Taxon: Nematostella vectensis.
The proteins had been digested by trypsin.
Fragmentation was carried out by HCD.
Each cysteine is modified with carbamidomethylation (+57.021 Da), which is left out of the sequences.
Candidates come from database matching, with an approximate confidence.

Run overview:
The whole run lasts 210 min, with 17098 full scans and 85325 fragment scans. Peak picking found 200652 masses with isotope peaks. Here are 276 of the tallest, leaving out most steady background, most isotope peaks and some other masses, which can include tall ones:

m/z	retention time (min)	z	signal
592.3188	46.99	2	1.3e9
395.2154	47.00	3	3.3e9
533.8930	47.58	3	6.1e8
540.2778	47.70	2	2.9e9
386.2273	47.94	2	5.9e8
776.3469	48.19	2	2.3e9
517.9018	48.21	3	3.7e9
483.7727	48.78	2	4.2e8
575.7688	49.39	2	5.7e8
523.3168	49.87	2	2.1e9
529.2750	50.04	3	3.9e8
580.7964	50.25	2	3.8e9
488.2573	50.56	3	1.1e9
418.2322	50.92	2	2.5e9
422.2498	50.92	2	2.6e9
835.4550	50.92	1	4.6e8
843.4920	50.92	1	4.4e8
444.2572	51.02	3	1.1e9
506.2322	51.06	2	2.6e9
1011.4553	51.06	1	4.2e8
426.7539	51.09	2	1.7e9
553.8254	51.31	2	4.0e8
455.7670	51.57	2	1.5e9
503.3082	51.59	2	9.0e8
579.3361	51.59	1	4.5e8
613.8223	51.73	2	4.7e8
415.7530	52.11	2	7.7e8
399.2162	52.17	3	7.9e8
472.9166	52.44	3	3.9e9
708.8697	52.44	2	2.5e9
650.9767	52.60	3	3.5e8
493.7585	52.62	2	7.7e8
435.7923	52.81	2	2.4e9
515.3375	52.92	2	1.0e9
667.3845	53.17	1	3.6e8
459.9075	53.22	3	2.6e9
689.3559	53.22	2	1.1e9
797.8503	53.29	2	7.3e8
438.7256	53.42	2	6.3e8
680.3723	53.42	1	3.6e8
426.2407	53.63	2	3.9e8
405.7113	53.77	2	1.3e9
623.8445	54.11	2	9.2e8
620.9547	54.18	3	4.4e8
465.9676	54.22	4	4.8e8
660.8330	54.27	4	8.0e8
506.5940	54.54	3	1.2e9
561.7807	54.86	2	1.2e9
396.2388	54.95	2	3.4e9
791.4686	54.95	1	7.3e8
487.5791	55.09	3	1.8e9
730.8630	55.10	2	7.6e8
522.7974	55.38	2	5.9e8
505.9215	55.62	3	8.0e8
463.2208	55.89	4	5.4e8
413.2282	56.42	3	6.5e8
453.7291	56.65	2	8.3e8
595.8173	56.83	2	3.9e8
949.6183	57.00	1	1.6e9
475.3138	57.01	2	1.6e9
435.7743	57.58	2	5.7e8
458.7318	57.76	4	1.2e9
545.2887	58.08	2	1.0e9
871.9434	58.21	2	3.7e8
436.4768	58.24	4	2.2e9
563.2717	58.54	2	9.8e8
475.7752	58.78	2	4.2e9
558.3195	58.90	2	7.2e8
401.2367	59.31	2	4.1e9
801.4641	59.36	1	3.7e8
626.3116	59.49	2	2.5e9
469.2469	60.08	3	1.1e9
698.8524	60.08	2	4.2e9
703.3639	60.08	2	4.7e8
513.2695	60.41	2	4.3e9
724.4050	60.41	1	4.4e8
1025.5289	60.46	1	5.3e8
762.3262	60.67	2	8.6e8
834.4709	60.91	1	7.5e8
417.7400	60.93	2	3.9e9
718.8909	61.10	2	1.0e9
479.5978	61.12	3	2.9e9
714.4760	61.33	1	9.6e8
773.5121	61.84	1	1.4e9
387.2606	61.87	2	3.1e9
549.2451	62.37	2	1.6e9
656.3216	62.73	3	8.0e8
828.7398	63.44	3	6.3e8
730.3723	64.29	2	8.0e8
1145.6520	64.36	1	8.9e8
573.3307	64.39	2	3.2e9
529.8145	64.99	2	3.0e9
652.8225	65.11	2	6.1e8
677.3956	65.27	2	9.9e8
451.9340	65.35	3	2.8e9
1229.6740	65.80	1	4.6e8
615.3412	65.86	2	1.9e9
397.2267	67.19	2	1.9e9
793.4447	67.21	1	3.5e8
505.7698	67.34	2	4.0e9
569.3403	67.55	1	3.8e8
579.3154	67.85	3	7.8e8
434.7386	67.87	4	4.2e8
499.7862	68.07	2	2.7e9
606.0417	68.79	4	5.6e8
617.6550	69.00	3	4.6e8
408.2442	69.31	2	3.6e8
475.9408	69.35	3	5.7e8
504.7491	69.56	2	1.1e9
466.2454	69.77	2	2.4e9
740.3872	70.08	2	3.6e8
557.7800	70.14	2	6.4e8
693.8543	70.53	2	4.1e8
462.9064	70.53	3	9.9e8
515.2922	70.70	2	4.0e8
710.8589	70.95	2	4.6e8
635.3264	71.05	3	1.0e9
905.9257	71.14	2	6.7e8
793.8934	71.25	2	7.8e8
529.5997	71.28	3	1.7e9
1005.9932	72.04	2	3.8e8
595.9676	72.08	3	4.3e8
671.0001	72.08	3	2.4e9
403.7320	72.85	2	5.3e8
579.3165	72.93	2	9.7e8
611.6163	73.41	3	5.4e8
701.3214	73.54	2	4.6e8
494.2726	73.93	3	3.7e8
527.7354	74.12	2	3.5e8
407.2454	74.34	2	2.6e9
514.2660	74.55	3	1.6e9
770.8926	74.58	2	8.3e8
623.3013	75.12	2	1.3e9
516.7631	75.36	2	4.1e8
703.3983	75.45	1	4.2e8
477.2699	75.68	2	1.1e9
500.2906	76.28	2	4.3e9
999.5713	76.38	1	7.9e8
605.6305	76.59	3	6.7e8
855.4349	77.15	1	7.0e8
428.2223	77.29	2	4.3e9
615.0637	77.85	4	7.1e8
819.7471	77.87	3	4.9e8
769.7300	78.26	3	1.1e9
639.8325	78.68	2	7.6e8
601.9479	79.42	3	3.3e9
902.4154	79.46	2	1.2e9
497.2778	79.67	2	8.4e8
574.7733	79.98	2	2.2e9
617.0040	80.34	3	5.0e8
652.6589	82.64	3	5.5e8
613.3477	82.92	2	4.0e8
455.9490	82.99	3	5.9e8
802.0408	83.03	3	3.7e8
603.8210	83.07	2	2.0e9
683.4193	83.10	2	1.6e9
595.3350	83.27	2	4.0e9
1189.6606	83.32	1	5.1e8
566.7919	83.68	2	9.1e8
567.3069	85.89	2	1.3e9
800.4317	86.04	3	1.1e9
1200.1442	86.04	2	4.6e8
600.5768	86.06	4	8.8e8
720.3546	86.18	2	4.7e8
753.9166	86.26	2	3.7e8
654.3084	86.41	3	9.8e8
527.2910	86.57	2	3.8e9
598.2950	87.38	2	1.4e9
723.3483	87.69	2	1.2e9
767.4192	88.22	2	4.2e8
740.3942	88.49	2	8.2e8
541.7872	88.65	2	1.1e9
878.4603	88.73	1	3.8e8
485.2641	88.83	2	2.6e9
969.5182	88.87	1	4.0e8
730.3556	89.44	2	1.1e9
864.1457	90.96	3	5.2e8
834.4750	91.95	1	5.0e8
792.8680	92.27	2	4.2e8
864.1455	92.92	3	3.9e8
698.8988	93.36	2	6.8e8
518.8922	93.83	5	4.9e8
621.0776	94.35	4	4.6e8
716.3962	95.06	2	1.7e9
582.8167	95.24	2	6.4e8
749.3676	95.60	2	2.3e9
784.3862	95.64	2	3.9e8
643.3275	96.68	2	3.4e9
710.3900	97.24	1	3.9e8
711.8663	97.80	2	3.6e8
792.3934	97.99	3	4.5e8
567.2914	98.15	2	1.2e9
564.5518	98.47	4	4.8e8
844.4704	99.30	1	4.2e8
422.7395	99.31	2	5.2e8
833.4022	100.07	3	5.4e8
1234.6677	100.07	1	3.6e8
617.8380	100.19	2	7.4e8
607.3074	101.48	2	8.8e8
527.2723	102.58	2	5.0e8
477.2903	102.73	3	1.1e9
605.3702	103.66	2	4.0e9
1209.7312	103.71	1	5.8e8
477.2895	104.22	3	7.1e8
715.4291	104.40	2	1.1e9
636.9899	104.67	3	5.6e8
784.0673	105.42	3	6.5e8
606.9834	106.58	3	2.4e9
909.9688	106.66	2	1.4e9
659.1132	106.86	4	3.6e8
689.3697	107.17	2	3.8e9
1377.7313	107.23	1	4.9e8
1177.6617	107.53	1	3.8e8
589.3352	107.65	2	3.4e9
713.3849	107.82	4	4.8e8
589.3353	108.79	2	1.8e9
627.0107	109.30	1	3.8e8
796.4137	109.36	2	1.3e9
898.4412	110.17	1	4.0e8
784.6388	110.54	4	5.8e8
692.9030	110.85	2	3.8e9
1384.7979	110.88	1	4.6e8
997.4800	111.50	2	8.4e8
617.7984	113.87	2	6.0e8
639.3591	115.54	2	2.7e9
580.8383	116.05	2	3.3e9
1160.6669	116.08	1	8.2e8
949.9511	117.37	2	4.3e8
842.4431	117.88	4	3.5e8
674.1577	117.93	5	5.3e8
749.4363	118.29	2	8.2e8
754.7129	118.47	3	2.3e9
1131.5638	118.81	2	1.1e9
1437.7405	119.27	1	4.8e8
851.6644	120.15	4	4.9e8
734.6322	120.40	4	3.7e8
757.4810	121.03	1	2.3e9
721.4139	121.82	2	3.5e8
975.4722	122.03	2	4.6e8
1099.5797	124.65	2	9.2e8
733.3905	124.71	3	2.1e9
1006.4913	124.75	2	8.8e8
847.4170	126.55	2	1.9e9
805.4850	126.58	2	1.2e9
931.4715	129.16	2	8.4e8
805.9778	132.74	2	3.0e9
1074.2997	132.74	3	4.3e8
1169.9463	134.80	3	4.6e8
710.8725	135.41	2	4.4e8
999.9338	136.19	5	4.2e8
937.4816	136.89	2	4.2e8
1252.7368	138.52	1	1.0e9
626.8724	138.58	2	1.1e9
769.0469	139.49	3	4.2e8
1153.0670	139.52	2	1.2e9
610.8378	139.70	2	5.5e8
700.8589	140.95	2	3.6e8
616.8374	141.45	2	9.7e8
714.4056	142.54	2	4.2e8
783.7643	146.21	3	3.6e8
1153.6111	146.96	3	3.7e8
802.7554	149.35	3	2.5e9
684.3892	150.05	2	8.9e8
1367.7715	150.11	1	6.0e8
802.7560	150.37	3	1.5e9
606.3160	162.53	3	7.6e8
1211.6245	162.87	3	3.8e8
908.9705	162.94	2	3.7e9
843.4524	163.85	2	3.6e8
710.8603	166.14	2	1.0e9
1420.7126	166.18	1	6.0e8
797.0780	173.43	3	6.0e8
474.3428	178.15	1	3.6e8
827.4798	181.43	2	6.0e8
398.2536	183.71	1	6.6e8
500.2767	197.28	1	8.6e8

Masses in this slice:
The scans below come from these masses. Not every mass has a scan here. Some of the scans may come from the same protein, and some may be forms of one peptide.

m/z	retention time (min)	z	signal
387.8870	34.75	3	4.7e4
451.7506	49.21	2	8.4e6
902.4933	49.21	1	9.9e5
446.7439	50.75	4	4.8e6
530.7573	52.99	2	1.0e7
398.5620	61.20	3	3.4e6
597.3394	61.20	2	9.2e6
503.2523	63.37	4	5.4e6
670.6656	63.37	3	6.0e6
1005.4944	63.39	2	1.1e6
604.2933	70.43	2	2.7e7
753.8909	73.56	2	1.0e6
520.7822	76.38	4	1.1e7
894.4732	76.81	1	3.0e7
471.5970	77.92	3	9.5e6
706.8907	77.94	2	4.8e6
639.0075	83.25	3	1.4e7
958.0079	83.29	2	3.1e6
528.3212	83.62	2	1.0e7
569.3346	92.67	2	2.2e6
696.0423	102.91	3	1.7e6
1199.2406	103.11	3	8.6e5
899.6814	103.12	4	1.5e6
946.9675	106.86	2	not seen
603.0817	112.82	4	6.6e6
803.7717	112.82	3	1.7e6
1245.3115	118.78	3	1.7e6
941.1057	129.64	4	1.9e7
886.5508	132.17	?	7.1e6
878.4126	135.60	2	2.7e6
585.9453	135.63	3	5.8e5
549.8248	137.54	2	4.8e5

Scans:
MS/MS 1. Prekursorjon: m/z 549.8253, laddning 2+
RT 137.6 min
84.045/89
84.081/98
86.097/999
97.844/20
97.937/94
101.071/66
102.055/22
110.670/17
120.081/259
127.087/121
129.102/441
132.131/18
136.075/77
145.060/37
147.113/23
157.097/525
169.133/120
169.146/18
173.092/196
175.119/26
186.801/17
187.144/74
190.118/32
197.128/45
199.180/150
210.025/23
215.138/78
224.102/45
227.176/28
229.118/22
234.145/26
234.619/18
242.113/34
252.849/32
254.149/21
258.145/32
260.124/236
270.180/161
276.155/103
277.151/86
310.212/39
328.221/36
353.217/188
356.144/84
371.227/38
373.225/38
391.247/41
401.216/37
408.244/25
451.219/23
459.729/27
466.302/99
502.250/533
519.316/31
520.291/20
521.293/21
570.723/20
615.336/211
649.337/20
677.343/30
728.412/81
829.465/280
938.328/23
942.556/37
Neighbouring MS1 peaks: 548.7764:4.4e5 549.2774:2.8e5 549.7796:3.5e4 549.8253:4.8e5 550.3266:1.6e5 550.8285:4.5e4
Proposed peptides:
  [+43.0058]-LITLLPEEK (confidence 90%)
Protein: Glutathione reductase (NEMVEDRAFT_v1g164144, A7RYC0)
Fragment ions: 147.113 y1+; 276.155 y2+; 502.250 y4+; 615.336 y5+; 728.412 y6+; 829.465 y7+; 942.556 y8+; 157.097 b1+; 270.180 b2+; 371.227 b3+; 258.145 y2-H2O+; 353.217 b3-H2O+; 466.302 b4-H2O+; 129.102 a1+; 187.144 internal IT-CO; 197.128 internal IT-H2O; 199.180 internal LL-CO; 215.138 internal IT; 227.176 internal LL; 310.212 internal ITL-H2O; 328.221 internal ITL; 356.144 internal PEE; 84.045 imm. E-H2O; 84.081 imm. K-NH3; 86.097 imm. L/I; 102.055 imm. E

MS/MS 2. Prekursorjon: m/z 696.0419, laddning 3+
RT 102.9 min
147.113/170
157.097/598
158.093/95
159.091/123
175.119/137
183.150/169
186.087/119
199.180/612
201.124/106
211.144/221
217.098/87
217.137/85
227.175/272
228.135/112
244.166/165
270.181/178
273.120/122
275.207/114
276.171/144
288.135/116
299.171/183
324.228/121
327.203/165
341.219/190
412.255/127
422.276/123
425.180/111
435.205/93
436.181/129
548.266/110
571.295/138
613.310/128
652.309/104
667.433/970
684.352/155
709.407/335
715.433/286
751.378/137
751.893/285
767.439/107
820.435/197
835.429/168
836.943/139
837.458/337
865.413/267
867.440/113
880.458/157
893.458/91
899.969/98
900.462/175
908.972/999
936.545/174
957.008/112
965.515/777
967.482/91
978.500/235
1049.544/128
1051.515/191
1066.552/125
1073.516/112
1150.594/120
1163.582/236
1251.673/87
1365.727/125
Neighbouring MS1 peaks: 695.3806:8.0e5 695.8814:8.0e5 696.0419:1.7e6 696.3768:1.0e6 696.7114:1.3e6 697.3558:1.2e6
Proposed peptides:
  [+43.0058]-ILGSGIHNSEVVQGMVFKK (confidence 85%)
Protein: T-complex protein 1 subunit theta (NEMVEDRAFT_v1g244189, A7SBU6)
Fragment ions: 147.113 y1+; 275.207 y2+; 422.276 y3+; 709.407 y6+; 837.458 y7+; 936.545 y8+; 1251.673 y11+; 1365.727 y12+; 751.893 y13++; 836.943 y15++; 880.458 y16++; 908.972 y17++; 965.515 y18++; 157.097 b1+; 270.181 b2+; 327.203 b3+; 1051.515 b10+; 1150.594 b11+; 820.435 y7-NH3+; 899.969 y17-H2O++; 900.462 y17-NH3++; 957.008 y18-NH3++; 158.093 internal QG-CO; 186.087 internal QG; 228.135 internal VQ; 276.171 internal FK; 288.135 internal GMV; 435.205 internal GMVF

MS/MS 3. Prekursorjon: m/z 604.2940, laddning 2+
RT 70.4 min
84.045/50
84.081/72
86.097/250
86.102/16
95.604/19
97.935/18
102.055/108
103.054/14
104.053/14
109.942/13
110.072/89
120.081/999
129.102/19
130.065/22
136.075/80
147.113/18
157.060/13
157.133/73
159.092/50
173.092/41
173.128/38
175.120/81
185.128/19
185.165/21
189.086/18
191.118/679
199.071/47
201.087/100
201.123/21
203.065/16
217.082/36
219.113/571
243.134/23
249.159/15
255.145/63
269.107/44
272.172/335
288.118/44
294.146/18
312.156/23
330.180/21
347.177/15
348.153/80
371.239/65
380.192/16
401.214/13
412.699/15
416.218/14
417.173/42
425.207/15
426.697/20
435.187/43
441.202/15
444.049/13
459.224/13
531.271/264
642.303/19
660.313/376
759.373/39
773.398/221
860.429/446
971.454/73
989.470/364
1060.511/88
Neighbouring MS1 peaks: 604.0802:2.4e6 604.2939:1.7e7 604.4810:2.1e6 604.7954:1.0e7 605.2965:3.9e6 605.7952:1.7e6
Proposed peptides:
  FAESLECVPR (confidence 99%)
Protein: T-complex protein 1 subunit theta (NEMVEDRAFT_v1g244189, A7SBU6)
Fragment ions: 175.120 y1+; 272.172 y2+; 371.239 y3+; 531.271 y4+; 660.313 y5+; 773.398 y6+; 860.429 y7+; 989.470 y8+; 1060.511 y9+; 219.113 b2+; 348.153 b3+; 435.187 b4+; 255.145 y2-NH3+; 642.303 y5-H2O+; 971.454 y8-H2O+; 417.173 b4-H2O+; 191.118 a2+; 173.092 internal AE-CO; 173.128 internal SL-CO; 189.086 internal ES-CO; 199.071 internal ES-H2O; 201.087 internal AE; 201.123 internal SL; 217.082 internal ES; 243.134 internal LE; 288.118 internal AES; 84.045 imm. E-H2O; 86.097 imm. L/I; 102.055 imm. E; 120.081 imm. F

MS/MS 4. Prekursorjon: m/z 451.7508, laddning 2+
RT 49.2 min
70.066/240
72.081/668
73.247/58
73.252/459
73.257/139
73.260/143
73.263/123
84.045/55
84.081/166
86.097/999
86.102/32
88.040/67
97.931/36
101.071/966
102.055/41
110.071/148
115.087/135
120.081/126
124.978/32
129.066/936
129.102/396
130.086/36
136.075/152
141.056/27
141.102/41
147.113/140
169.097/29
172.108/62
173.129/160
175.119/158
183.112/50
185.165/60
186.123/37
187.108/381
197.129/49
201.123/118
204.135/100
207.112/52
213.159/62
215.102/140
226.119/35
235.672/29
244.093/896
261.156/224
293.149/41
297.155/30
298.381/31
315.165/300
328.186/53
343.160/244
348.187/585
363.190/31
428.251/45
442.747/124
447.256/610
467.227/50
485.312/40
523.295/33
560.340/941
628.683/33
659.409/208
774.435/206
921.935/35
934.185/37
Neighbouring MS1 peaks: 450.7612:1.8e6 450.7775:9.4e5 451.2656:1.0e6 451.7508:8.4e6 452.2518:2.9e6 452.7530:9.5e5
Proposed peptides:
  GADVIVSGGK (confidence 99%)
Protein: T-complex protein 1 subunit theta (NEMVEDRAFT_v1g244189, A7SBU6)
Fragment ions: 147.113 y1+; 204.135 y2+; 261.156 y3+; 348.187 y4+; 447.256 y5+; 560.340 y6+; 659.409 y7+; 774.435 y8+; 129.066 b2+; 244.093 b3+; 343.160 b4+; 129.102 y1-H2O+; 130.086 y1-NH3+; 186.123 y2-H2O+; 187.108 y2-NH3+; 101.071 a2+; 315.165 a4+; 442.747 precursor-H2O++; 185.165 internal VI-CO; 213.159 internal VI; 215.102 internal DV; 328.186 internal DVI; 72.081 imm. V; 84.081 imm. K-NH3; 86.097 imm. L/I; 88.040 imm. D

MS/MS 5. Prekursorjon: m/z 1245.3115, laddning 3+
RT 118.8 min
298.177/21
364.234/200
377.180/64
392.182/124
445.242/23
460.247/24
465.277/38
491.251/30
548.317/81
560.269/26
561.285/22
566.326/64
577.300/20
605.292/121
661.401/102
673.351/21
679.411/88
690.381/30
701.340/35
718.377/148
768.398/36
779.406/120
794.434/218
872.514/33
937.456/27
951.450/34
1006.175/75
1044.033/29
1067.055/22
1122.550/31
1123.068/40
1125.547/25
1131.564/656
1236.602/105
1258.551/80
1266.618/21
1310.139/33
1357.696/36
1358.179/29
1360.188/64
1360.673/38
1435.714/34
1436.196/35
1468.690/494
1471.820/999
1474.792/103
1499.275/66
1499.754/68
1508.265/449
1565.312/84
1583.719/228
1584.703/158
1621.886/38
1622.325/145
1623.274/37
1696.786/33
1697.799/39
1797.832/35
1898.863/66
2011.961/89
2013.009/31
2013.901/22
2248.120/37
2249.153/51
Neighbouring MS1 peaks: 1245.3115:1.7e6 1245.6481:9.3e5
Proposed peptides:
  LDYVNIPTVVFSHPTIGTIGLTEEQAAQQYGKDK with an M+1 precursor (confidence 60%)
Protein: Glutathione reductase (NEMVEDRAFT_v1g164144, A7RYC0), if the peptide is right
Fragment ions: 937.456 y8+; 2248.120 y21+; 1236.602 y23++; 1310.139 y24++; 1508.265 y28++; 392.182 b3+; 491.251 b4+; 605.292 b5+; 718.377 b6+; 560.269 y10-NH3++; 1067.055 y20-H2O++; 1499.275 y28-H2O++; 1499.754 y28-NH3++; 701.340 b6-NH3+; 690.381 a6+; 298.177 internal PTV; 377.180 internal YVN

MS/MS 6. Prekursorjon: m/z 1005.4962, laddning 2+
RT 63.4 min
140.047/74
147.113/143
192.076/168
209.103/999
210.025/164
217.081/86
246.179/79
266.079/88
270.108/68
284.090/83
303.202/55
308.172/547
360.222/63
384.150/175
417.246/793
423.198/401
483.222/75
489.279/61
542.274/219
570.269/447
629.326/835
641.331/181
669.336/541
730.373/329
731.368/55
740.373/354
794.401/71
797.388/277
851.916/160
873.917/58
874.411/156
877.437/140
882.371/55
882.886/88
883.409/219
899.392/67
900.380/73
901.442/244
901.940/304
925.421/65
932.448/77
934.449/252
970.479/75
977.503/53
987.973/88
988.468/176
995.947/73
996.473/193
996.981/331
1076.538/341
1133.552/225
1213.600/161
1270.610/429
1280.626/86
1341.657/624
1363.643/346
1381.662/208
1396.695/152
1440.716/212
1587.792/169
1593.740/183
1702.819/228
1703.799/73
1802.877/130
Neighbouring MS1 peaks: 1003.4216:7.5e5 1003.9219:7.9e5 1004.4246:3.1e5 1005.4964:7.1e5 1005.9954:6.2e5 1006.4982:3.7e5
Proposed peptides:
  AHVDFVAGHAQFTPDGNVK (confidence 99%)
Protein: Glutathione reductase (NEMVEDRAFT_v1g164144, A7RYC0)
Fragment ions: 147.113 y1+; 246.179 y2+; 360.222 y3+; 417.246 y4+; 629.326 y6+; 730.373 y7+; 877.437 y8+; 1076.538 y10+; 1213.600 y11+; 1270.610 y12+; 1341.657 y13+; 1440.716 y14+; 1587.792 y15+; 794.401 y15++; 1702.819 y16+; 851.916 y16++; 901.442 y17++; 209.103 b2+; 308.172 b3+; 423.198 b4+; 570.269 b5+; 669.336 b6+; 740.373 b7+; 797.388 b8+; 934.449 b9+; 1133.552 b11+; 1280.626 b12+; 1381.662 b13+; 1593.740 b15+; 932.448 b18++; 988.468 y9-NH3+; 1363.643 b13-H2O+; 542.274 a5+; 996.981 precursor-NH3++; 270.108 internal PDG; 384.150 internal PDGN; 483.222 internal PDGNV; 901.940 y17++ isotope

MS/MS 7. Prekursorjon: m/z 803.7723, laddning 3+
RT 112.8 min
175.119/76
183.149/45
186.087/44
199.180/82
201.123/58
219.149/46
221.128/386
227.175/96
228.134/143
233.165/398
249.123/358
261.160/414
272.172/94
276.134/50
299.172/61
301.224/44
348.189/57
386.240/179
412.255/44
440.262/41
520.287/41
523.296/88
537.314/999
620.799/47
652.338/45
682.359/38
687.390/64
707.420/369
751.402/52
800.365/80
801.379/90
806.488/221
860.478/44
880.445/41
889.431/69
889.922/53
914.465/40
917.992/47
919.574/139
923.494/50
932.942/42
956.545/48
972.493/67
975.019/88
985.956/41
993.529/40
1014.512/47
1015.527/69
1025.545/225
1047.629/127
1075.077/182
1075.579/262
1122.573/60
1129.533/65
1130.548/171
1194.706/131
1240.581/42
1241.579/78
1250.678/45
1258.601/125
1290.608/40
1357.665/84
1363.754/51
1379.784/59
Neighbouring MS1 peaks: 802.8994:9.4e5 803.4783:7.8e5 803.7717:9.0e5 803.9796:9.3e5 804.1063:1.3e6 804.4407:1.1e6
Proposed peptides:
  LFVTNDAATIIKELEVEHPAAK (confidence 99%)
Protein: T-complex protein 1 subunit theta (NEMVEDRAFT_v1g244189, A7SBU6)
Fragment ions: 386.240 y4+; 523.296 y5+; 652.338 y6+; 751.402 y7+; 880.445 y8+; 993.529 y9+; 1122.573 y10+; 1250.678 y11+; 1363.754 y12+; 860.478 y16++; 917.992 y17++; 975.019 y18++; 1025.545 y19++; 1075.077 y20++; 261.160 b2+; 201.123 y2-NH3+; 233.165 a2+; 348.189 internal FVT; 1075.579 y20++ isotope

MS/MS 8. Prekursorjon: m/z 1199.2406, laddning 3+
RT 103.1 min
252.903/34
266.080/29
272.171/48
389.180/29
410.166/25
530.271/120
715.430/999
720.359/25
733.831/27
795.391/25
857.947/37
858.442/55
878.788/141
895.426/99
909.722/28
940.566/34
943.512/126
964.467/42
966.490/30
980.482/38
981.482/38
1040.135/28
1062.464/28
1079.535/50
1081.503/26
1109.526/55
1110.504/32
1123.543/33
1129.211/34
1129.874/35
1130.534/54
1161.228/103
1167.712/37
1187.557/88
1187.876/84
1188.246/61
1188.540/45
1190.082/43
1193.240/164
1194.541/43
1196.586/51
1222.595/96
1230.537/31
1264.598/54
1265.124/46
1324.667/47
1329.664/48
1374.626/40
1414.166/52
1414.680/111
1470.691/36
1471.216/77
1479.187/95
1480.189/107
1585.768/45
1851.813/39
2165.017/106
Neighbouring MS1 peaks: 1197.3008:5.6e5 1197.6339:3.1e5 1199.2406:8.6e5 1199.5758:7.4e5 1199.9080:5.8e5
Proposed peptides:
  NPNTNNLGLEHMGIEMDKGGHIIVDEFQNTTR with an M+1 precursor (confidence 25%)
  NPN[+0.9840]TNNLGLEHMGIEMDKGGHIIVDEFQNTTR (confidence 10%)
  NPNTN[+0.9840]NLGLEHMGIEMDKGGHIIVDEFQNTTR (confidence 10%)
  N[+0.9840]PNTNNLGLEHMGIEMDKGGHIIVDEFQNTTR (confidence 5%)
Either deamidation, or the instrument picked a heavier isotope.
Protein: Glutathione reductase (NEMVEDRAFT_v1g164144, A7RYC0), if the peptide is right
Fragment ions for the first candidate: 895.426 y7+; 1109.526 y9+; 1222.595 y10+; 857.947 y15++; 1264.598 y22++; 1414.166 y25++; 1130.534 b21++; 410.166 b4-NH3+; 1187.557 b11-NH3+; 1374.626 b13-H2O+; 1480.189 b27-NH3++; 1193.240 precursor-NH3+++; 858.442 y15++ isotope

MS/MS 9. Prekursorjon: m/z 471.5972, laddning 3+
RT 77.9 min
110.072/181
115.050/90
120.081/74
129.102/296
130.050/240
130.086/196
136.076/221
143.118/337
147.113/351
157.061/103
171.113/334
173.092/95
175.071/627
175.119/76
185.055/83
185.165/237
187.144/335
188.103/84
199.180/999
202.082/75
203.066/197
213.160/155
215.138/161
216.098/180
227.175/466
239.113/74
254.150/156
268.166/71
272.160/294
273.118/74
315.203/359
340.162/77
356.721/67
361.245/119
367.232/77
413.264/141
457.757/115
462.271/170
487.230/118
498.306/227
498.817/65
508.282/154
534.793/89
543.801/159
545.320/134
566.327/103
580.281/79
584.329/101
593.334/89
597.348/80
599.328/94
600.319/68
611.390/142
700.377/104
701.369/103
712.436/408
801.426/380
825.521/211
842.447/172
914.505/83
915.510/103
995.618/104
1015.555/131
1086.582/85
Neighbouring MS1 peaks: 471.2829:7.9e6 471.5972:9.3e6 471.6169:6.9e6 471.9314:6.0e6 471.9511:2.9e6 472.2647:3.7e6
Proposed peptides:
  DSNTGLLTLHTLK (confidence 99%)
Protein: Glutathione reductase (NEMVEDRAFT_v1g164144, A7RYC0)
Fragment ions: 147.113 y1+; 361.245 y3+; 498.306 y4+; 611.390 y5+; 712.436 y6+; 356.721 y6++; 825.521 y7+; 413.264 y7++; 995.618 y9+; 203.066 b2+; 129.102 y1-H2O+; 130.086 y1-NH3+; 597.348 y11-NH3++; 185.055 b2-H2O+; 175.071 a2+; 254.150 internal TGL-H2O; 272.160 internal TGL; 273.118 internal NTG; 110.072 imm. H
Probably mixed in: ILVATITTHFPAK (3+, m/z 471.28): 227.175 b2+; 315.203 y3+; 462.271 y4+; 599.328 y5+; 700.377 y6+; 801.426 y7+; 914.505 y8+; 1015.555 y9+

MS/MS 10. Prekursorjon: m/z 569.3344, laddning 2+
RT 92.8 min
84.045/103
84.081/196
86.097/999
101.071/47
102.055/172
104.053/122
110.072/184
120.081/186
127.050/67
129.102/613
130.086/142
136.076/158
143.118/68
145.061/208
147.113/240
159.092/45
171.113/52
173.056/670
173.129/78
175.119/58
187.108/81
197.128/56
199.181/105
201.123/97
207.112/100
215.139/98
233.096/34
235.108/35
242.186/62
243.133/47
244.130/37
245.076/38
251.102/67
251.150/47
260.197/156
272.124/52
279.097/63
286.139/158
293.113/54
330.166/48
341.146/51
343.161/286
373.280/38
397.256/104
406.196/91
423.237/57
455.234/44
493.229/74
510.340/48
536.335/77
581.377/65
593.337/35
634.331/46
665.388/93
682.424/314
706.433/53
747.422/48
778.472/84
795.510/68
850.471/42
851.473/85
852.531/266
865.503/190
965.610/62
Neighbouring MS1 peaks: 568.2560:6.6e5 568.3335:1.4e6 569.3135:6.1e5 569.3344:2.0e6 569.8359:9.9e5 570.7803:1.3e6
Proposed peptides:
  [+43.0058]-EIGITALHIK (confidence 90%)
Protein: 40S ribosomal protein S14 (NEMVEDRAFT_v1g165664, A7S2J5)
Fragment ions: 147.113 y1+; 260.197 y2+; 397.256 y3+; 510.340 y4+; 581.377 y5+; 682.424 y6+; 795.510 y7+; 852.531 y8+; 965.610 y9+; 173.056 b1+; 286.139 b2+; 343.161 b3+; 129.102 y1-H2O+; 130.086 y1-NH3+; 242.186 y2-H2O+; 145.061 a1+; 143.118 internal IG-CO; 171.113 internal IG; 197.128 internal IT-H2O; 215.139 internal IT; 251.150 internal LH; 423.237 internal TALH; 84.045 imm. E-H2O; 84.081 imm. K-NH3; 86.097 imm. L/I; 102.055 imm. E; 110.072 imm. H

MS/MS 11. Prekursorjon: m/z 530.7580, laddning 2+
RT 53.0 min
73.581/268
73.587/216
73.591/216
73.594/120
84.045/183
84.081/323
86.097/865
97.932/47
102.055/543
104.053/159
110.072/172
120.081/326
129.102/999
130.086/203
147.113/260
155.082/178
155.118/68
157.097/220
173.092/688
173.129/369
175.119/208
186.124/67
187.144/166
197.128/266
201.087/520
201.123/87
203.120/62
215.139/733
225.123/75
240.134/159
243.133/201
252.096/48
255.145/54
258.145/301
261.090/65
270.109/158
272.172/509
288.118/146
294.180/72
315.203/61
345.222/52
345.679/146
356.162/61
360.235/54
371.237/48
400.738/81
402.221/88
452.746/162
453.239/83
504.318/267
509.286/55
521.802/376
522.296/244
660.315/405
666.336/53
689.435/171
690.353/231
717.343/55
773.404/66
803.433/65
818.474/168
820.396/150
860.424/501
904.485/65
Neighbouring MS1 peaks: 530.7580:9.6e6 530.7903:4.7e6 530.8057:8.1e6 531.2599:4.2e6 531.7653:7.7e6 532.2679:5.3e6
Against scan 3, the neutral mass is about 147.07 Da lighter. Shared peaks include scan 3's y1+, y2+, y3+, y5+, y6+ and y7+. Moved by the same mass: that scan's b3+ to 201.087 (b2+ here), b4+ to 288.118 (b3+ here).
Proposed peptides:
  AESLECVPR (confidence 99%)
Protein: T-complex protein 1 subunit theta (NEMVEDRAFT_v1g244189, A7SBU6)
Fragment ions: 175.119 y1+; 272.172 y2+; 371.237 y3+; 660.315 y5+; 773.404 y6+; 860.424 y7+; 201.087 b2+; 288.118 b3+; 255.145 y2-NH3+; 270.109 b3-H2O+; 173.092 a2+; 84.045 imm. E-H2O; 86.097 imm. L/I; 102.055 imm. E

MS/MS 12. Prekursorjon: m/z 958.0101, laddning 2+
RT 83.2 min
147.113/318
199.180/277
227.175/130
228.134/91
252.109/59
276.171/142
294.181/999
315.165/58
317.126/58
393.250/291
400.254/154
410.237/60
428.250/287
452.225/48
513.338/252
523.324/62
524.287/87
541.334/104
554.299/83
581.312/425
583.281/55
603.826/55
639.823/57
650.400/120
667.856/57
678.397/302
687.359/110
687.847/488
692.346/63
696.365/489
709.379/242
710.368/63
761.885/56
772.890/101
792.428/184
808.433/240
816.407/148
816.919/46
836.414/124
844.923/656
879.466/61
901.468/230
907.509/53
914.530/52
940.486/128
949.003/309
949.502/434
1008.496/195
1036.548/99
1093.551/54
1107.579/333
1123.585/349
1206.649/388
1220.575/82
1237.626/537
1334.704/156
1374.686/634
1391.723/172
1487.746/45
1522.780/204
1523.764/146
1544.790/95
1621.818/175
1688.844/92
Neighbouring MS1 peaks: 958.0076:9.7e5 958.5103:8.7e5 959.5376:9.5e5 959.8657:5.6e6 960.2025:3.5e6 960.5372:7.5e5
Proposed peptides:
  ILGSGIHNSEVVQGMVFK (confidence 99%)
Protein: T-complex protein 1 subunit theta (NEMVEDRAFT_v1g244189, A7SBU6)
Fragment ions: 147.113 y1+; 294.181 y2+; 393.250 y3+; 524.287 y4+; 581.312 y5+; 709.379 y6+; 808.433 y7+; 907.509 y8+; 1036.548 y9+; 1123.585 y10+; 1237.626 y11+; 1374.686 y12+; 687.847 y12++; 1487.746 y13+; 1544.790 y14+; 772.890 y14++; 816.407 y15++; 1688.844 y16+; 844.923 y16++; 901.468 y17++; 227.175 b2+; 428.250 b5+; 541.334 b6+; 678.397 b7+; 792.428 b8+; 879.466 b9+; 1008.496 b10+; 1107.579 b11+; 554.299 b11++; 1206.649 b12+; 603.826 b12++; 1334.704 b13+; 667.856 b13++; 1391.723 b14+; 696.365 b14++; 1522.780 b15+; 761.885 b15++; 1621.818 b16+; 276.171 y2-H2O+; 692.346 y6-NH3+; 836.414 y16-NH3++; 410.237 b5-H2O+; 523.324 b6-H2O+; 687.359 b14-H2O++; 199.180 a2+; 400.254 a5+; 513.338 a6+; 650.400 a7+; 949.003 precursor-H2O++; 949.502 precursor-NH3++; 228.134 internal VQ; 252.109 internal HN; 315.165 internal LGSG; 317.126 internal QGM; 452.225 internal IHNS

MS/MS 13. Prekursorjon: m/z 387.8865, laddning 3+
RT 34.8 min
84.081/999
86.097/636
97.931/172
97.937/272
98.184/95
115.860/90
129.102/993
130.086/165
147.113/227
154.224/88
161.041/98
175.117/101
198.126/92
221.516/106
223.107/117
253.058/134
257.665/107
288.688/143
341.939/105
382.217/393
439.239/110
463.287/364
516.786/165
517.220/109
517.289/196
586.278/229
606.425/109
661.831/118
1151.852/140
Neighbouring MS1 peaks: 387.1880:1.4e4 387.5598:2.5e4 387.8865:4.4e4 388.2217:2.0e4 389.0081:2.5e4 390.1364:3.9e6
Proposed peptides:
  KGVEGDITSKK (confidence 95%)
Protein: T-complex protein 1 subunit theta (NEMVEDRAFT_v1g244189, A7SBU6)
Fragment ions: 147.113 y1+; 463.287 y4+; 288.688 y5++; 439.239 y8++; 517.289 y10++; 586.278 b6+; 129.102 y1-H2O+; 130.086 y1-NH3+; 382.217 precursor-NH3+++; 84.081 imm. K-NH3; 86.097 imm. L/I

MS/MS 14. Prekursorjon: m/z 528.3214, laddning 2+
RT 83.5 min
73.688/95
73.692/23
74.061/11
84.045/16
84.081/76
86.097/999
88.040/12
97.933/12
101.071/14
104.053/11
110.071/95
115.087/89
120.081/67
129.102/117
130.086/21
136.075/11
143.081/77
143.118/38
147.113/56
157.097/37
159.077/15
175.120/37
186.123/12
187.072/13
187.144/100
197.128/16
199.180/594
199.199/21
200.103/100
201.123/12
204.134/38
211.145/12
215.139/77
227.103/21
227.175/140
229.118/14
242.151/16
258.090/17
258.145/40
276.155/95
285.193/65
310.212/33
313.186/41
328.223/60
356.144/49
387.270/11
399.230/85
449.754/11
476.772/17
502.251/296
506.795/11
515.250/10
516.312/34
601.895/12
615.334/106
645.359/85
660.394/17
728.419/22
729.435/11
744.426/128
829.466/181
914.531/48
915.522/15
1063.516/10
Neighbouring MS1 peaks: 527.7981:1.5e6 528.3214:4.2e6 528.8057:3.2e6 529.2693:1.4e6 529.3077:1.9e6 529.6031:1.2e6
Against scan 1, the neutral mass is about 43.01 Da lighter. Shared peaks include that scan's y1+, y2+, y4+, y5+, y6+ and y7+. Shifted by that mass: scan 1's b2+ to 227.175, b3+ to 328.223.
Proposed peptides:
  LITLLPEEK (confidence 99%)
Protein: Glutathione reductase (NEMVEDRAFT_v1g164144, A7RYC0)
Fragment ions: 147.113 y1+; 276.155 y2+; 502.251 y4+; 615.334 y5+; 728.419 y6+; 829.466 y7+; 227.175 b2+; 328.223 b3+; 129.102 y1-H2O+; 130.086 y1-NH3+; 258.145 y2-H2O+; 310.212 b3-H2O+; 199.180 a2+; 187.144 internal IT-CO; 197.128 internal IT-H2O; 211.145 internal LP; 215.139 internal IT; 227.103 internal PE; 356.144 internal PEE; 74.061 imm. T; 84.045 imm. E-H2O; 84.081 imm. K-NH3; 86.097 imm. L/I

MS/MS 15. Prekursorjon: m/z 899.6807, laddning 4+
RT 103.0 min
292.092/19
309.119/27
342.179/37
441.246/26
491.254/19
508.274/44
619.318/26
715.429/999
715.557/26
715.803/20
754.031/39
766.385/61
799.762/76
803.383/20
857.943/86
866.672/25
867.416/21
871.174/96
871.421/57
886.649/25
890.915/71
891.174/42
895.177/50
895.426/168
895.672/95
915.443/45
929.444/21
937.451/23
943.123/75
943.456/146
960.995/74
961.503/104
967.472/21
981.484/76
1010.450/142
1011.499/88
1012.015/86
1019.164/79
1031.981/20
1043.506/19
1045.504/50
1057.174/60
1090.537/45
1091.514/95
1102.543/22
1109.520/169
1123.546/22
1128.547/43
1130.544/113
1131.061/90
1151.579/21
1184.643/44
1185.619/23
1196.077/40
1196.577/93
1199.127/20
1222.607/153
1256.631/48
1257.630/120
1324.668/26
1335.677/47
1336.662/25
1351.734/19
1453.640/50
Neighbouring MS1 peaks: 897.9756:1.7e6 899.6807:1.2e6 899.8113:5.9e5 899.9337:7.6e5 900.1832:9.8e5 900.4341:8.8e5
Proposed peptides:
  NPNTNNLGLEHMGIEMDKGGHIIVDEFQNTTR with an M+1 precursor (confidence 50%)
  NPNTN[+0.9840]NLGLEHMGIEMDKGGHIIVDEFQNTTR (confidence 15%)
  NPNTNN[+0.9840]LGLEHMGIEMDKGGHIIVDEFQNTTR (confidence 15%)
  NPN[+0.9840]TNNLGLEHMGIEMDKGGHIIVDEFQNTTR (confidence 10%)
Either deamidation, or the instrument picked a heavier isotope.
Protein: Glutathione reductase (NEMVEDRAFT_v1g164144, A7RYC0)
Fragment ions for the first candidate: 491.254 y4+; 619.318 y5+; 766.385 y6+; 895.426 y7+; 1010.450 y8+; 1109.520 y9+; 1222.607 y10+; 1335.677 y11+; 857.943 y15++; 915.443 y16++; 1045.504 y18++; 1130.544 y20++; 754.031 y20+++; 1196.077 y21++; 943.123 y25+++; 1090.537 y29+++; 1128.547 y30+++; 1091.514 y9-H2O+; 309.119 b3-NH3+; 895.177 precursor-NH3++++; 342.179 internal NNL; 943.456 y25+++ isotope; 1196.577 y21++ isotope

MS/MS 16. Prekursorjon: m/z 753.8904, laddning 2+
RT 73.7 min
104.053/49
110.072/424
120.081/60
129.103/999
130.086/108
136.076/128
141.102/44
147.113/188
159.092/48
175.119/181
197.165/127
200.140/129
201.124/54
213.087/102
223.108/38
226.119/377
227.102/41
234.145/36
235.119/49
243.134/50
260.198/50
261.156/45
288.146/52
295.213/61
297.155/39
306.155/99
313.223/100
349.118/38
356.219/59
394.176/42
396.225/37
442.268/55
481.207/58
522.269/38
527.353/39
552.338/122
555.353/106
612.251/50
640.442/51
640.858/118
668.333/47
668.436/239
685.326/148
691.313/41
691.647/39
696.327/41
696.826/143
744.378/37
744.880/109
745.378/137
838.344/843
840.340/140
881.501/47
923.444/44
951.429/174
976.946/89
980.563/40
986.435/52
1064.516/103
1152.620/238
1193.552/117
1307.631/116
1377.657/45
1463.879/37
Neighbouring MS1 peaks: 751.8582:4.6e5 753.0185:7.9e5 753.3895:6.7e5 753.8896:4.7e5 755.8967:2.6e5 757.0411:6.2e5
Proposed peptides:
  KALELLPEMSCSK with an M+1 precursor (confidence 99%)
Protein: T-complex protein 1 subunit theta (NEMVEDRAFT_v1g244189, A7SBU6)
Fragment ions: 147.113 y1+; 234.145 y2+; 394.176 y3+; 481.207 y4+; 612.251 y5+; 838.344 y7+; 951.429 y8+; 1064.516 y9+; 1193.552 y10+; 200.140 b2+; 313.223 b3+; 442.268 b4+; 555.353 b5+; 668.436 b6+; 129.103 y1-H2O+; 130.086 y1-NH3+; 295.213 b3-H2O+; 527.353 a5+; 640.442 a6+; 744.378 precursor-H2O++; 744.880 precursor-NH3++; 356.219 internal LEL; 104.053 imm. M; 745.378 precursor-NH3++ isotope

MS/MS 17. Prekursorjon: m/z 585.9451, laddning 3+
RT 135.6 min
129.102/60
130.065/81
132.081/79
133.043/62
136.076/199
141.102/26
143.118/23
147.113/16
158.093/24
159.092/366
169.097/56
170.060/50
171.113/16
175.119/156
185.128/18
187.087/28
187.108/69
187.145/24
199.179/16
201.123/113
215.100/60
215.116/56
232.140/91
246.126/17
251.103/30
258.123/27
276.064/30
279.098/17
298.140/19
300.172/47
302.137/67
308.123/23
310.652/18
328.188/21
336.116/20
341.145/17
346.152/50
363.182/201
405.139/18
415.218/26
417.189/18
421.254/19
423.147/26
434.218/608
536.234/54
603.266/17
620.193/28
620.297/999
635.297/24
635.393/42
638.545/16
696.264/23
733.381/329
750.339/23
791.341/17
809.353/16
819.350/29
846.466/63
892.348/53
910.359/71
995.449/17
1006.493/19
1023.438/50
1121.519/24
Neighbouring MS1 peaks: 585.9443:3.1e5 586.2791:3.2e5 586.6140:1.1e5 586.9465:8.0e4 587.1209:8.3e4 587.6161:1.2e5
Proposed peptides:
  VDLSGYDCLLWAMGR (confidence 99%)
Protein: Glutathione reductase (NEMVEDRAFT_v1g164144, A7RYC0)
Fragment ions: 175.119 y1+; 232.140 y2+; 363.182 y3+; 434.218 y4+; 620.297 y5+; 310.652 y5++; 733.381 y6+; 846.466 y7+; 1006.493 y8+; 1121.519 y9+; 215.100 b2+; 328.188 b3+; 415.218 b4+; 635.297 b6+; 910.359 b8+; 1023.438 b9+; 158.093 y1-NH3+; 215.116 y2-NH3+; 346.152 y3-NH3+; 417.189 y4-NH3+; 603.266 y5-NH3+; 302.137 y5-NH3++; 892.348 b8-H2O+; 187.108 a2+; 995.449 a9+; 201.123 internal LS; 251.103 internal YD-CO; 258.123 internal WA; 276.064 internal DC; 279.098 internal YD; 300.172 internal LW; 308.123 internal SGY; 133.043 imm. C(cam); 136.076 imm. Y; 159.092 imm. W

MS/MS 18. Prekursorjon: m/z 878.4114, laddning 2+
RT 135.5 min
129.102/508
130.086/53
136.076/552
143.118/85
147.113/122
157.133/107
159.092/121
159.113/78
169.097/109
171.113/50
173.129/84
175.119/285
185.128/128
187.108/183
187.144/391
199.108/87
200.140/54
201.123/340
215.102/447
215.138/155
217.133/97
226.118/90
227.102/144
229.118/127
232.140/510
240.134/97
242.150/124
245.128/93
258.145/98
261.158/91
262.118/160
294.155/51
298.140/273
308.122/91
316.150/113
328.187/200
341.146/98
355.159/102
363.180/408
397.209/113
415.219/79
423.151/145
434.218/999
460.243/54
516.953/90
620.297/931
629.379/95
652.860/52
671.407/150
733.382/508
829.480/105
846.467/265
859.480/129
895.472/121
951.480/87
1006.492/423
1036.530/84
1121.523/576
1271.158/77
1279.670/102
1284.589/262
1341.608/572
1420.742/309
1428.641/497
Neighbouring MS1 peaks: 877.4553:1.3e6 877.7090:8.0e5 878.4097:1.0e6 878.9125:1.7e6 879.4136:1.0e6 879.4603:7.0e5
The same neutral mass as scan 17, in a different charge state and at about the same time. The peaks in common include that scan's y2+, y3+, y4+, y5+, y6+, y7+, y8+ and y9+.
Proposed peptides:
  VDLSGYDCLLWAMGR (confidence 99%)
Protein: Glutathione reductase (NEMVEDRAFT_v1g164144, A7RYC0)
Fragment ions: 175.119 y1+; 232.140 y2+; 363.180 y3+; 434.218 y4+; 620.297 y5+; 733.382 y6+; 846.467 y7+; 1006.492 y8+; 1121.523 y9+; 1284.589 y10+; 1341.608 y11+; 1428.641 y12+; 215.102 b2+; 328.187 b3+; 415.219 b4+; 397.209 b4-H2O+; 187.108 a2+; 173.129 internal LS-CO; 201.123 internal LS; 229.118 internal DL; 240.134 internal LSG-H2O; 258.145 internal LSG; 298.140 internal DLS-H2O; 308.122 internal SGY; 316.150 internal DLS; 423.151 internal SGYD; 136.076 imm. Y; 159.092 imm. W

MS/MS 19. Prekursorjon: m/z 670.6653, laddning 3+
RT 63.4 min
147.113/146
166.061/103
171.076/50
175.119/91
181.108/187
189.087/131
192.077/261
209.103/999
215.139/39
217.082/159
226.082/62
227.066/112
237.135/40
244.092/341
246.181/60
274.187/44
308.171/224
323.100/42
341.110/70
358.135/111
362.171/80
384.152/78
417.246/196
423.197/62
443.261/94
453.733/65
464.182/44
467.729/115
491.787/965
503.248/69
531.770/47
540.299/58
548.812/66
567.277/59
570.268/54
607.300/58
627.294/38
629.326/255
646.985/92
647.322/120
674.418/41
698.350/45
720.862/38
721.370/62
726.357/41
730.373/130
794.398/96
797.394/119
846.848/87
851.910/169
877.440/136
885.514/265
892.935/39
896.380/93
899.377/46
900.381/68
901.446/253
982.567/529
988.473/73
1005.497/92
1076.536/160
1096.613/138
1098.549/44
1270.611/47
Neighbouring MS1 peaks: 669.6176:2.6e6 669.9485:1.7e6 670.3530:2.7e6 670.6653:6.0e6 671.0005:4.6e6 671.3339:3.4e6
Same neutral mass as scan 6, at another charge and at about the same time. Shared peaks include scan 6's y6+, y7+, y8+, y10+, y12+, y15++, y16++ and y17++.
Proposed peptides:
  AHVDFVAGHAQFTPDGNVK (confidence 99%)
Protein: Glutathione reductase (NEMVEDRAFT_v1g164144, A7RYC0)
Fragment ions: 147.113 y1+; 246.181 y2+; 417.246 y4+; 629.326 y6+; 730.373 y7+; 877.440 y8+; 1076.536 y10+; 607.300 y11++; 1270.611 y12+; 720.862 y14++; 794.398 y15++; 851.910 y16++; 901.446 y17++; 646.985 y18+++; 209.103 b2+; 308.171 b3+; 423.197 b4+; 570.268 b5+; 797.394 b8+; 467.729 b9++; 1005.497 b10+; 503.248 b10++; 567.277 b11++; 988.473 y9-NH3+; 627.294 y12-NH3++; 892.935 y17-NH3++; 181.108 a2+; 237.135 internal HV; 362.171 internal VDF; 384.152 internal PDGN; 647.322 y18+++ isotope; 721.370 y14++ isotope

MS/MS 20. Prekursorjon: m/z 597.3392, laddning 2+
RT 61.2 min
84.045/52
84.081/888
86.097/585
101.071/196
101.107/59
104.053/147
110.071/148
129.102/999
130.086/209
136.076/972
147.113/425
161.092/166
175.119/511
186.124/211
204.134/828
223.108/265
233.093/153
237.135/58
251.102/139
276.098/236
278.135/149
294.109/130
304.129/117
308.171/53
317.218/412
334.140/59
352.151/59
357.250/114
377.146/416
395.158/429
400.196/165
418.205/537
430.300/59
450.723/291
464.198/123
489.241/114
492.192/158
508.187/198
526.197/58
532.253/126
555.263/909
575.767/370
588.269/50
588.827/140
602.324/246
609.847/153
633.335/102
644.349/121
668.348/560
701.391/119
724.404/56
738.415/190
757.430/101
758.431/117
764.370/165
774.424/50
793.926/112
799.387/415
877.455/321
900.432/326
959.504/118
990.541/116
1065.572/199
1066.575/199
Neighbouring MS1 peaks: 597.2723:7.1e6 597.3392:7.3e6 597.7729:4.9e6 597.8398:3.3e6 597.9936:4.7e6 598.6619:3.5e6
Proposed peptides:
  KGGVQYMILGK (confidence 99%)
Protein: Metalloendopeptidase (NEMVEDRAFT_v1g81511, A7RH19)
Fragment ions: 147.113 y1+; 204.134 y2+; 317.218 y3+; 430.300 y4+; 724.404 y6+; 1065.572 y10+; 186.124 b2+; 633.335 b6+; 764.370 b7+; 877.455 b8+; 990.541 b9+; 129.102 y1-H2O+; 130.086 y1-NH3+; 308.171 b6-H2O++; 101.107 a1+; 588.827 precursor-NH3++; 84.045 imm. Q-NH3; 84.081 imm. K-NH3; 86.097 imm. L/I; 101.071 imm. Q; 104.053 imm. M; 136.076 imm. Y; 1066.575 y10+ isotope

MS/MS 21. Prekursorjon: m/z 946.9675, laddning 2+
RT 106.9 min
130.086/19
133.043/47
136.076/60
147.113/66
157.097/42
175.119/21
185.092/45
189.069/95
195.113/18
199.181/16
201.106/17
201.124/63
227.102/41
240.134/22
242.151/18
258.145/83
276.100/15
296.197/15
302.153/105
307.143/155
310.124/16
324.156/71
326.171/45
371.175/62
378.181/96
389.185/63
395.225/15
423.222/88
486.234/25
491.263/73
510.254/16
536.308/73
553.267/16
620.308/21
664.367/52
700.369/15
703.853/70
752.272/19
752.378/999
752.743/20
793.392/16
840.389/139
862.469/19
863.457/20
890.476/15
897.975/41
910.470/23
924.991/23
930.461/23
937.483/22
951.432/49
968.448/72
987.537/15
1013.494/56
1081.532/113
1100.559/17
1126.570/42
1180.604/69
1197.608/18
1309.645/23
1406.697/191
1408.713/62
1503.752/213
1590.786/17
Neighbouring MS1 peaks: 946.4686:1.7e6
Proposed peptides:
  MGLSPPEVIQGYELACK with an M+1 precursor (confidence 99%)
Protein: T-complex protein 1 subunit theta (NEMVEDRAFT_v1g244189, A7SBU6)
Fragment ions: 147.113 y1+; 307.143 y2+; 378.181 y3+; 491.263 y4+; 620.308 y5+; 840.389 y7+; 968.448 y8+; 1081.532 y9+; 1180.604 y10+; 1309.645 y11+; 1406.697 y12+; 703.853 y12++; 1503.752 y13+; 752.378 y13++; 1590.786 y14+; 189.069 b2+; 302.153 b3+; 389.185 b4+; 486.234 b5+; 130.086 y1-NH3+; 951.432 y8-NH3+; 371.175 b4-H2O+; 793.392 b8-H2O+; 157.097 internal SP-CO; 185.092 internal SP; 195.113 internal PP; 201.124 internal LS; 227.102 internal PE; 240.134 internal GLS-H2O; 242.151 internal IQ; 258.145 internal GLS; 324.156 internal PPE; 326.171 internal PEV; 395.225 internal LSPP; 423.222 internal PPEV; 536.308 internal PPEVI; 664.367 internal PPEVIQ; 133.043 imm. C(cam); 136.076 imm. Y

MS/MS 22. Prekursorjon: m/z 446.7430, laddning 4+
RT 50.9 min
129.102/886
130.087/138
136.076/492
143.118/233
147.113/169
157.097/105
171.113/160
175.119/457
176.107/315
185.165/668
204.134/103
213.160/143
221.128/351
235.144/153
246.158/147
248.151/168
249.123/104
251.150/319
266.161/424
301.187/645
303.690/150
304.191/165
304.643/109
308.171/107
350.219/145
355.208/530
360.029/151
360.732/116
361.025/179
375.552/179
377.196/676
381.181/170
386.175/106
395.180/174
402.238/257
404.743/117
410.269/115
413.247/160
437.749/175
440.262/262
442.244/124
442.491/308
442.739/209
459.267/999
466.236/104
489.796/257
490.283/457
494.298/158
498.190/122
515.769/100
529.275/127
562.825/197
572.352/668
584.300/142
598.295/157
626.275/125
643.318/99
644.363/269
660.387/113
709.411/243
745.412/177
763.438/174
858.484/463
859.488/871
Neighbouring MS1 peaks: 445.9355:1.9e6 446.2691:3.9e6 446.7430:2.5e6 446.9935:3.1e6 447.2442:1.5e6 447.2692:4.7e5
Proposed peptides:
  QDRDKYVAVHLGQVR (confidence 99%)
Protein: Metalloendopeptidase (NEMVEDRAFT_v1g81511, A7RH19)
Fragment ions: 175.119 y1+; 459.267 y4+; 572.352 y5+; 709.411 y6+; 355.208 y6++; 404.743 y7++; 440.262 y8++; 489.796 y9++; 643.318 b5+; 498.190 b4-NH3+; 395.180 b6-NH3++; 529.275 b9-H2O++; 598.295 b10-NH3++; 442.244 precursor-H2O++++; 442.491 precursor-NH3++++; 308.171 internal AVH; 350.219 internal VHL; 136.076 imm. Y; 442.739 precursor-NH3++++ isotope

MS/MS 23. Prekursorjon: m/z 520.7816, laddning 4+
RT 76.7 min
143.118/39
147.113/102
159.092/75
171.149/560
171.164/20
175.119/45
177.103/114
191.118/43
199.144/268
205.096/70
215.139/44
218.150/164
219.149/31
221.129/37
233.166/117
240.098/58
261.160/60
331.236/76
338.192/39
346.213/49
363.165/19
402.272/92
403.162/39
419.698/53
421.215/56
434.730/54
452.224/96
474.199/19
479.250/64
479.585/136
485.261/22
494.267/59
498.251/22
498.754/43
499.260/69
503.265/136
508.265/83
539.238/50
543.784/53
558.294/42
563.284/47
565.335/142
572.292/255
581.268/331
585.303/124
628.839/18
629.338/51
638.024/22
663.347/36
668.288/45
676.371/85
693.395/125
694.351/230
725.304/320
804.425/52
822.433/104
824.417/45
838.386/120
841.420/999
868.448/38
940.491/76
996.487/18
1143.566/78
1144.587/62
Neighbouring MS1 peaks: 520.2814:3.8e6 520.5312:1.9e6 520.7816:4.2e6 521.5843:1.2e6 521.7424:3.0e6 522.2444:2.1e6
Proposed peptides:
  KLTSHAETFAGLEQYAIAK with an M+2 precursor (confidence 99%)
Protein: T-complex protein 1 subunit theta (NEMVEDRAFT_v1g244189, A7SBU6)
Fragment ions: 147.113 y1+; 218.150 y2+; 331.236 y3+; 402.272 y4+; 565.335 y5+; 693.395 y6+; 822.433 y7+; 868.448 b8+; 434.730 b8++; 508.265 b9++; 543.784 b10++; 1143.566 b11+; 572.292 b11++; 628.839 b12++; 676.371 y6-NH3+; 804.425 y7-H2O+; 499.260 b9-H2O++; 563.284 b11-H2O++; 363.165 internal QYA; 629.338 b12++ isotope

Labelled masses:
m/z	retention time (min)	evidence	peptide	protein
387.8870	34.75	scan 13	KGVEGDITSKK	T-complex protein 1 subunit theta (A7SBU6)
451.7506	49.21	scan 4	GADVIVSGGK	T-complex protein 1 subunit theta (A7SBU6)
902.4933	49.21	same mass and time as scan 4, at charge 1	GADVIVSGGK	T-complex protein 1 subunit theta (A7SBU6)
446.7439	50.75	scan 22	QDRDKYVAVHLGQVR	Metalloendopeptidase (A7RH19)
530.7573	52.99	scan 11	AESLECVPR	T-complex protein 1 subunit theta (A7SBU6)
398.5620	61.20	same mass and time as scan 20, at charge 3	KGGVQYMILGK	Metalloendopeptidase (A7RH19)
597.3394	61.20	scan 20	KGGVQYMILGK	Metalloendopeptidase (A7RH19)
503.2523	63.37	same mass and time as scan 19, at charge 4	AHVDFVAGHAQFTPDGNVK	Glutathione reductase (A7RYC0)
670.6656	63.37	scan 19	AHVDFVAGHAQFTPDGNVK	Glutathione reductase (A7RYC0)
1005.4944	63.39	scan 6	AHVDFVAGHAQFTPDGNVK	Glutathione reductase (A7RYC0)
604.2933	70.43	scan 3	FAESLECVPR	T-complex protein 1 subunit theta (A7SBU6)
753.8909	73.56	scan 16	KALELLPEMSCSK with an M+1 precursor	T-complex protein 1 subunit theta (A7SBU6)
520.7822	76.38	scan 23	KLTSHAETFAGLEQYAIAK with an M+2 precursor	T-complex protein 1 subunit theta (A7SBU6)
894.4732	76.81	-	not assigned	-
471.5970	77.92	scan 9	DSNTGLLTLHTLK	Glutathione reductase (A7RYC0)
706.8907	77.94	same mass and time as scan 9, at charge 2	DSNTGLLTLHTLK	Glutathione reductase (A7RYC0)
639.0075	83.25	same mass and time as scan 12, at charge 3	ILGSGIHNSEVVQGMVFK	T-complex protein 1 subunit theta (A7SBU6)
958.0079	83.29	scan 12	ILGSGIHNSEVVQGMVFK	T-complex protein 1 subunit theta (A7SBU6)
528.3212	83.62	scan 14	LITLLPEEK	Glutathione reductase (A7RYC0)
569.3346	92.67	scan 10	[+43.0058]-EIGITALHIK	40S ribosomal protein S14 (A7S2J5)
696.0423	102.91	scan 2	[+43.0058]-ILGSGIHNSEVVQGMVFKK	T-complex protein 1 subunit theta (A7SBU6)
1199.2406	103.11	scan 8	NPNTNNLGLEHMGIEMDKGGHIIVDEFQNTTR with an M+1 precursor (only a guess)	Glutathione reductase (A7RYC0), if the peptide is right
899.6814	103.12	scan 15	NPNTNNLGLEHMGIEMDKGGHIIVDEFQNTTR with an M+1 precursor (uncertain)	Glutathione reductase (A7RYC0)
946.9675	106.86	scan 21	MGLSPPEVIQGYELACK with an M+1 precursor	T-complex protein 1 subunit theta (A7SBU6)
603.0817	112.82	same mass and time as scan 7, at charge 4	LFVTNDAATIIKELEVEHPAAK	T-complex protein 1 subunit theta (A7SBU6)
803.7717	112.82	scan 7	LFVTNDAATIIKELEVEHPAAK	T-complex protein 1 subunit theta (A7SBU6)
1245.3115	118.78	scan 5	LDYVNIPTVVFSHPTIGTIGLTEEQAAQQYGKDK with an M+1 precursor (uncertain)	Glutathione reductase (A7RYC0), if the peptide is right
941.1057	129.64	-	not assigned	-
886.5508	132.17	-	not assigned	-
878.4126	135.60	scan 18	VDLSGYDCLLWAMGR	Glutathione reductase (A7RYC0)
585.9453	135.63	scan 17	VDLSGYDCLLWAMGR	Glutathione reductase (A7RYC0)
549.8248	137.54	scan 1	[+43.0058]-LITLLPEEK	Glutathione reductase (A7RYC0)

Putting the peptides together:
- Scans 1, 6, 9, 14, 15, 17, 18 and 19: 5 peptides of Glutathione reductase (NEMVEDRAFT_v1g164144, A7RYC0). These scans cover residues 107-125, 238-250, 256-302 and 400-408 of its 457 residues. Scans 5 and 8 may belong here too.
- Scans 2, 3, 4, 7, 11, 12, 13, 16, 21 and 23: 10 peptides of T-complex protein 1 subunit theta (NEMVEDRAFT_v1g244189, A7SBU6). These scans cover residues 62-83, 120-149, 206-234, 286-295 and 421-449 of its 543 residues.
- Scans 20 and 22: 2 peptides of Metalloendopeptidase (NEMVEDRAFT_v1g81511, A7RH19). These scans cover residues 49-59 and 84-98 of its 169 residues.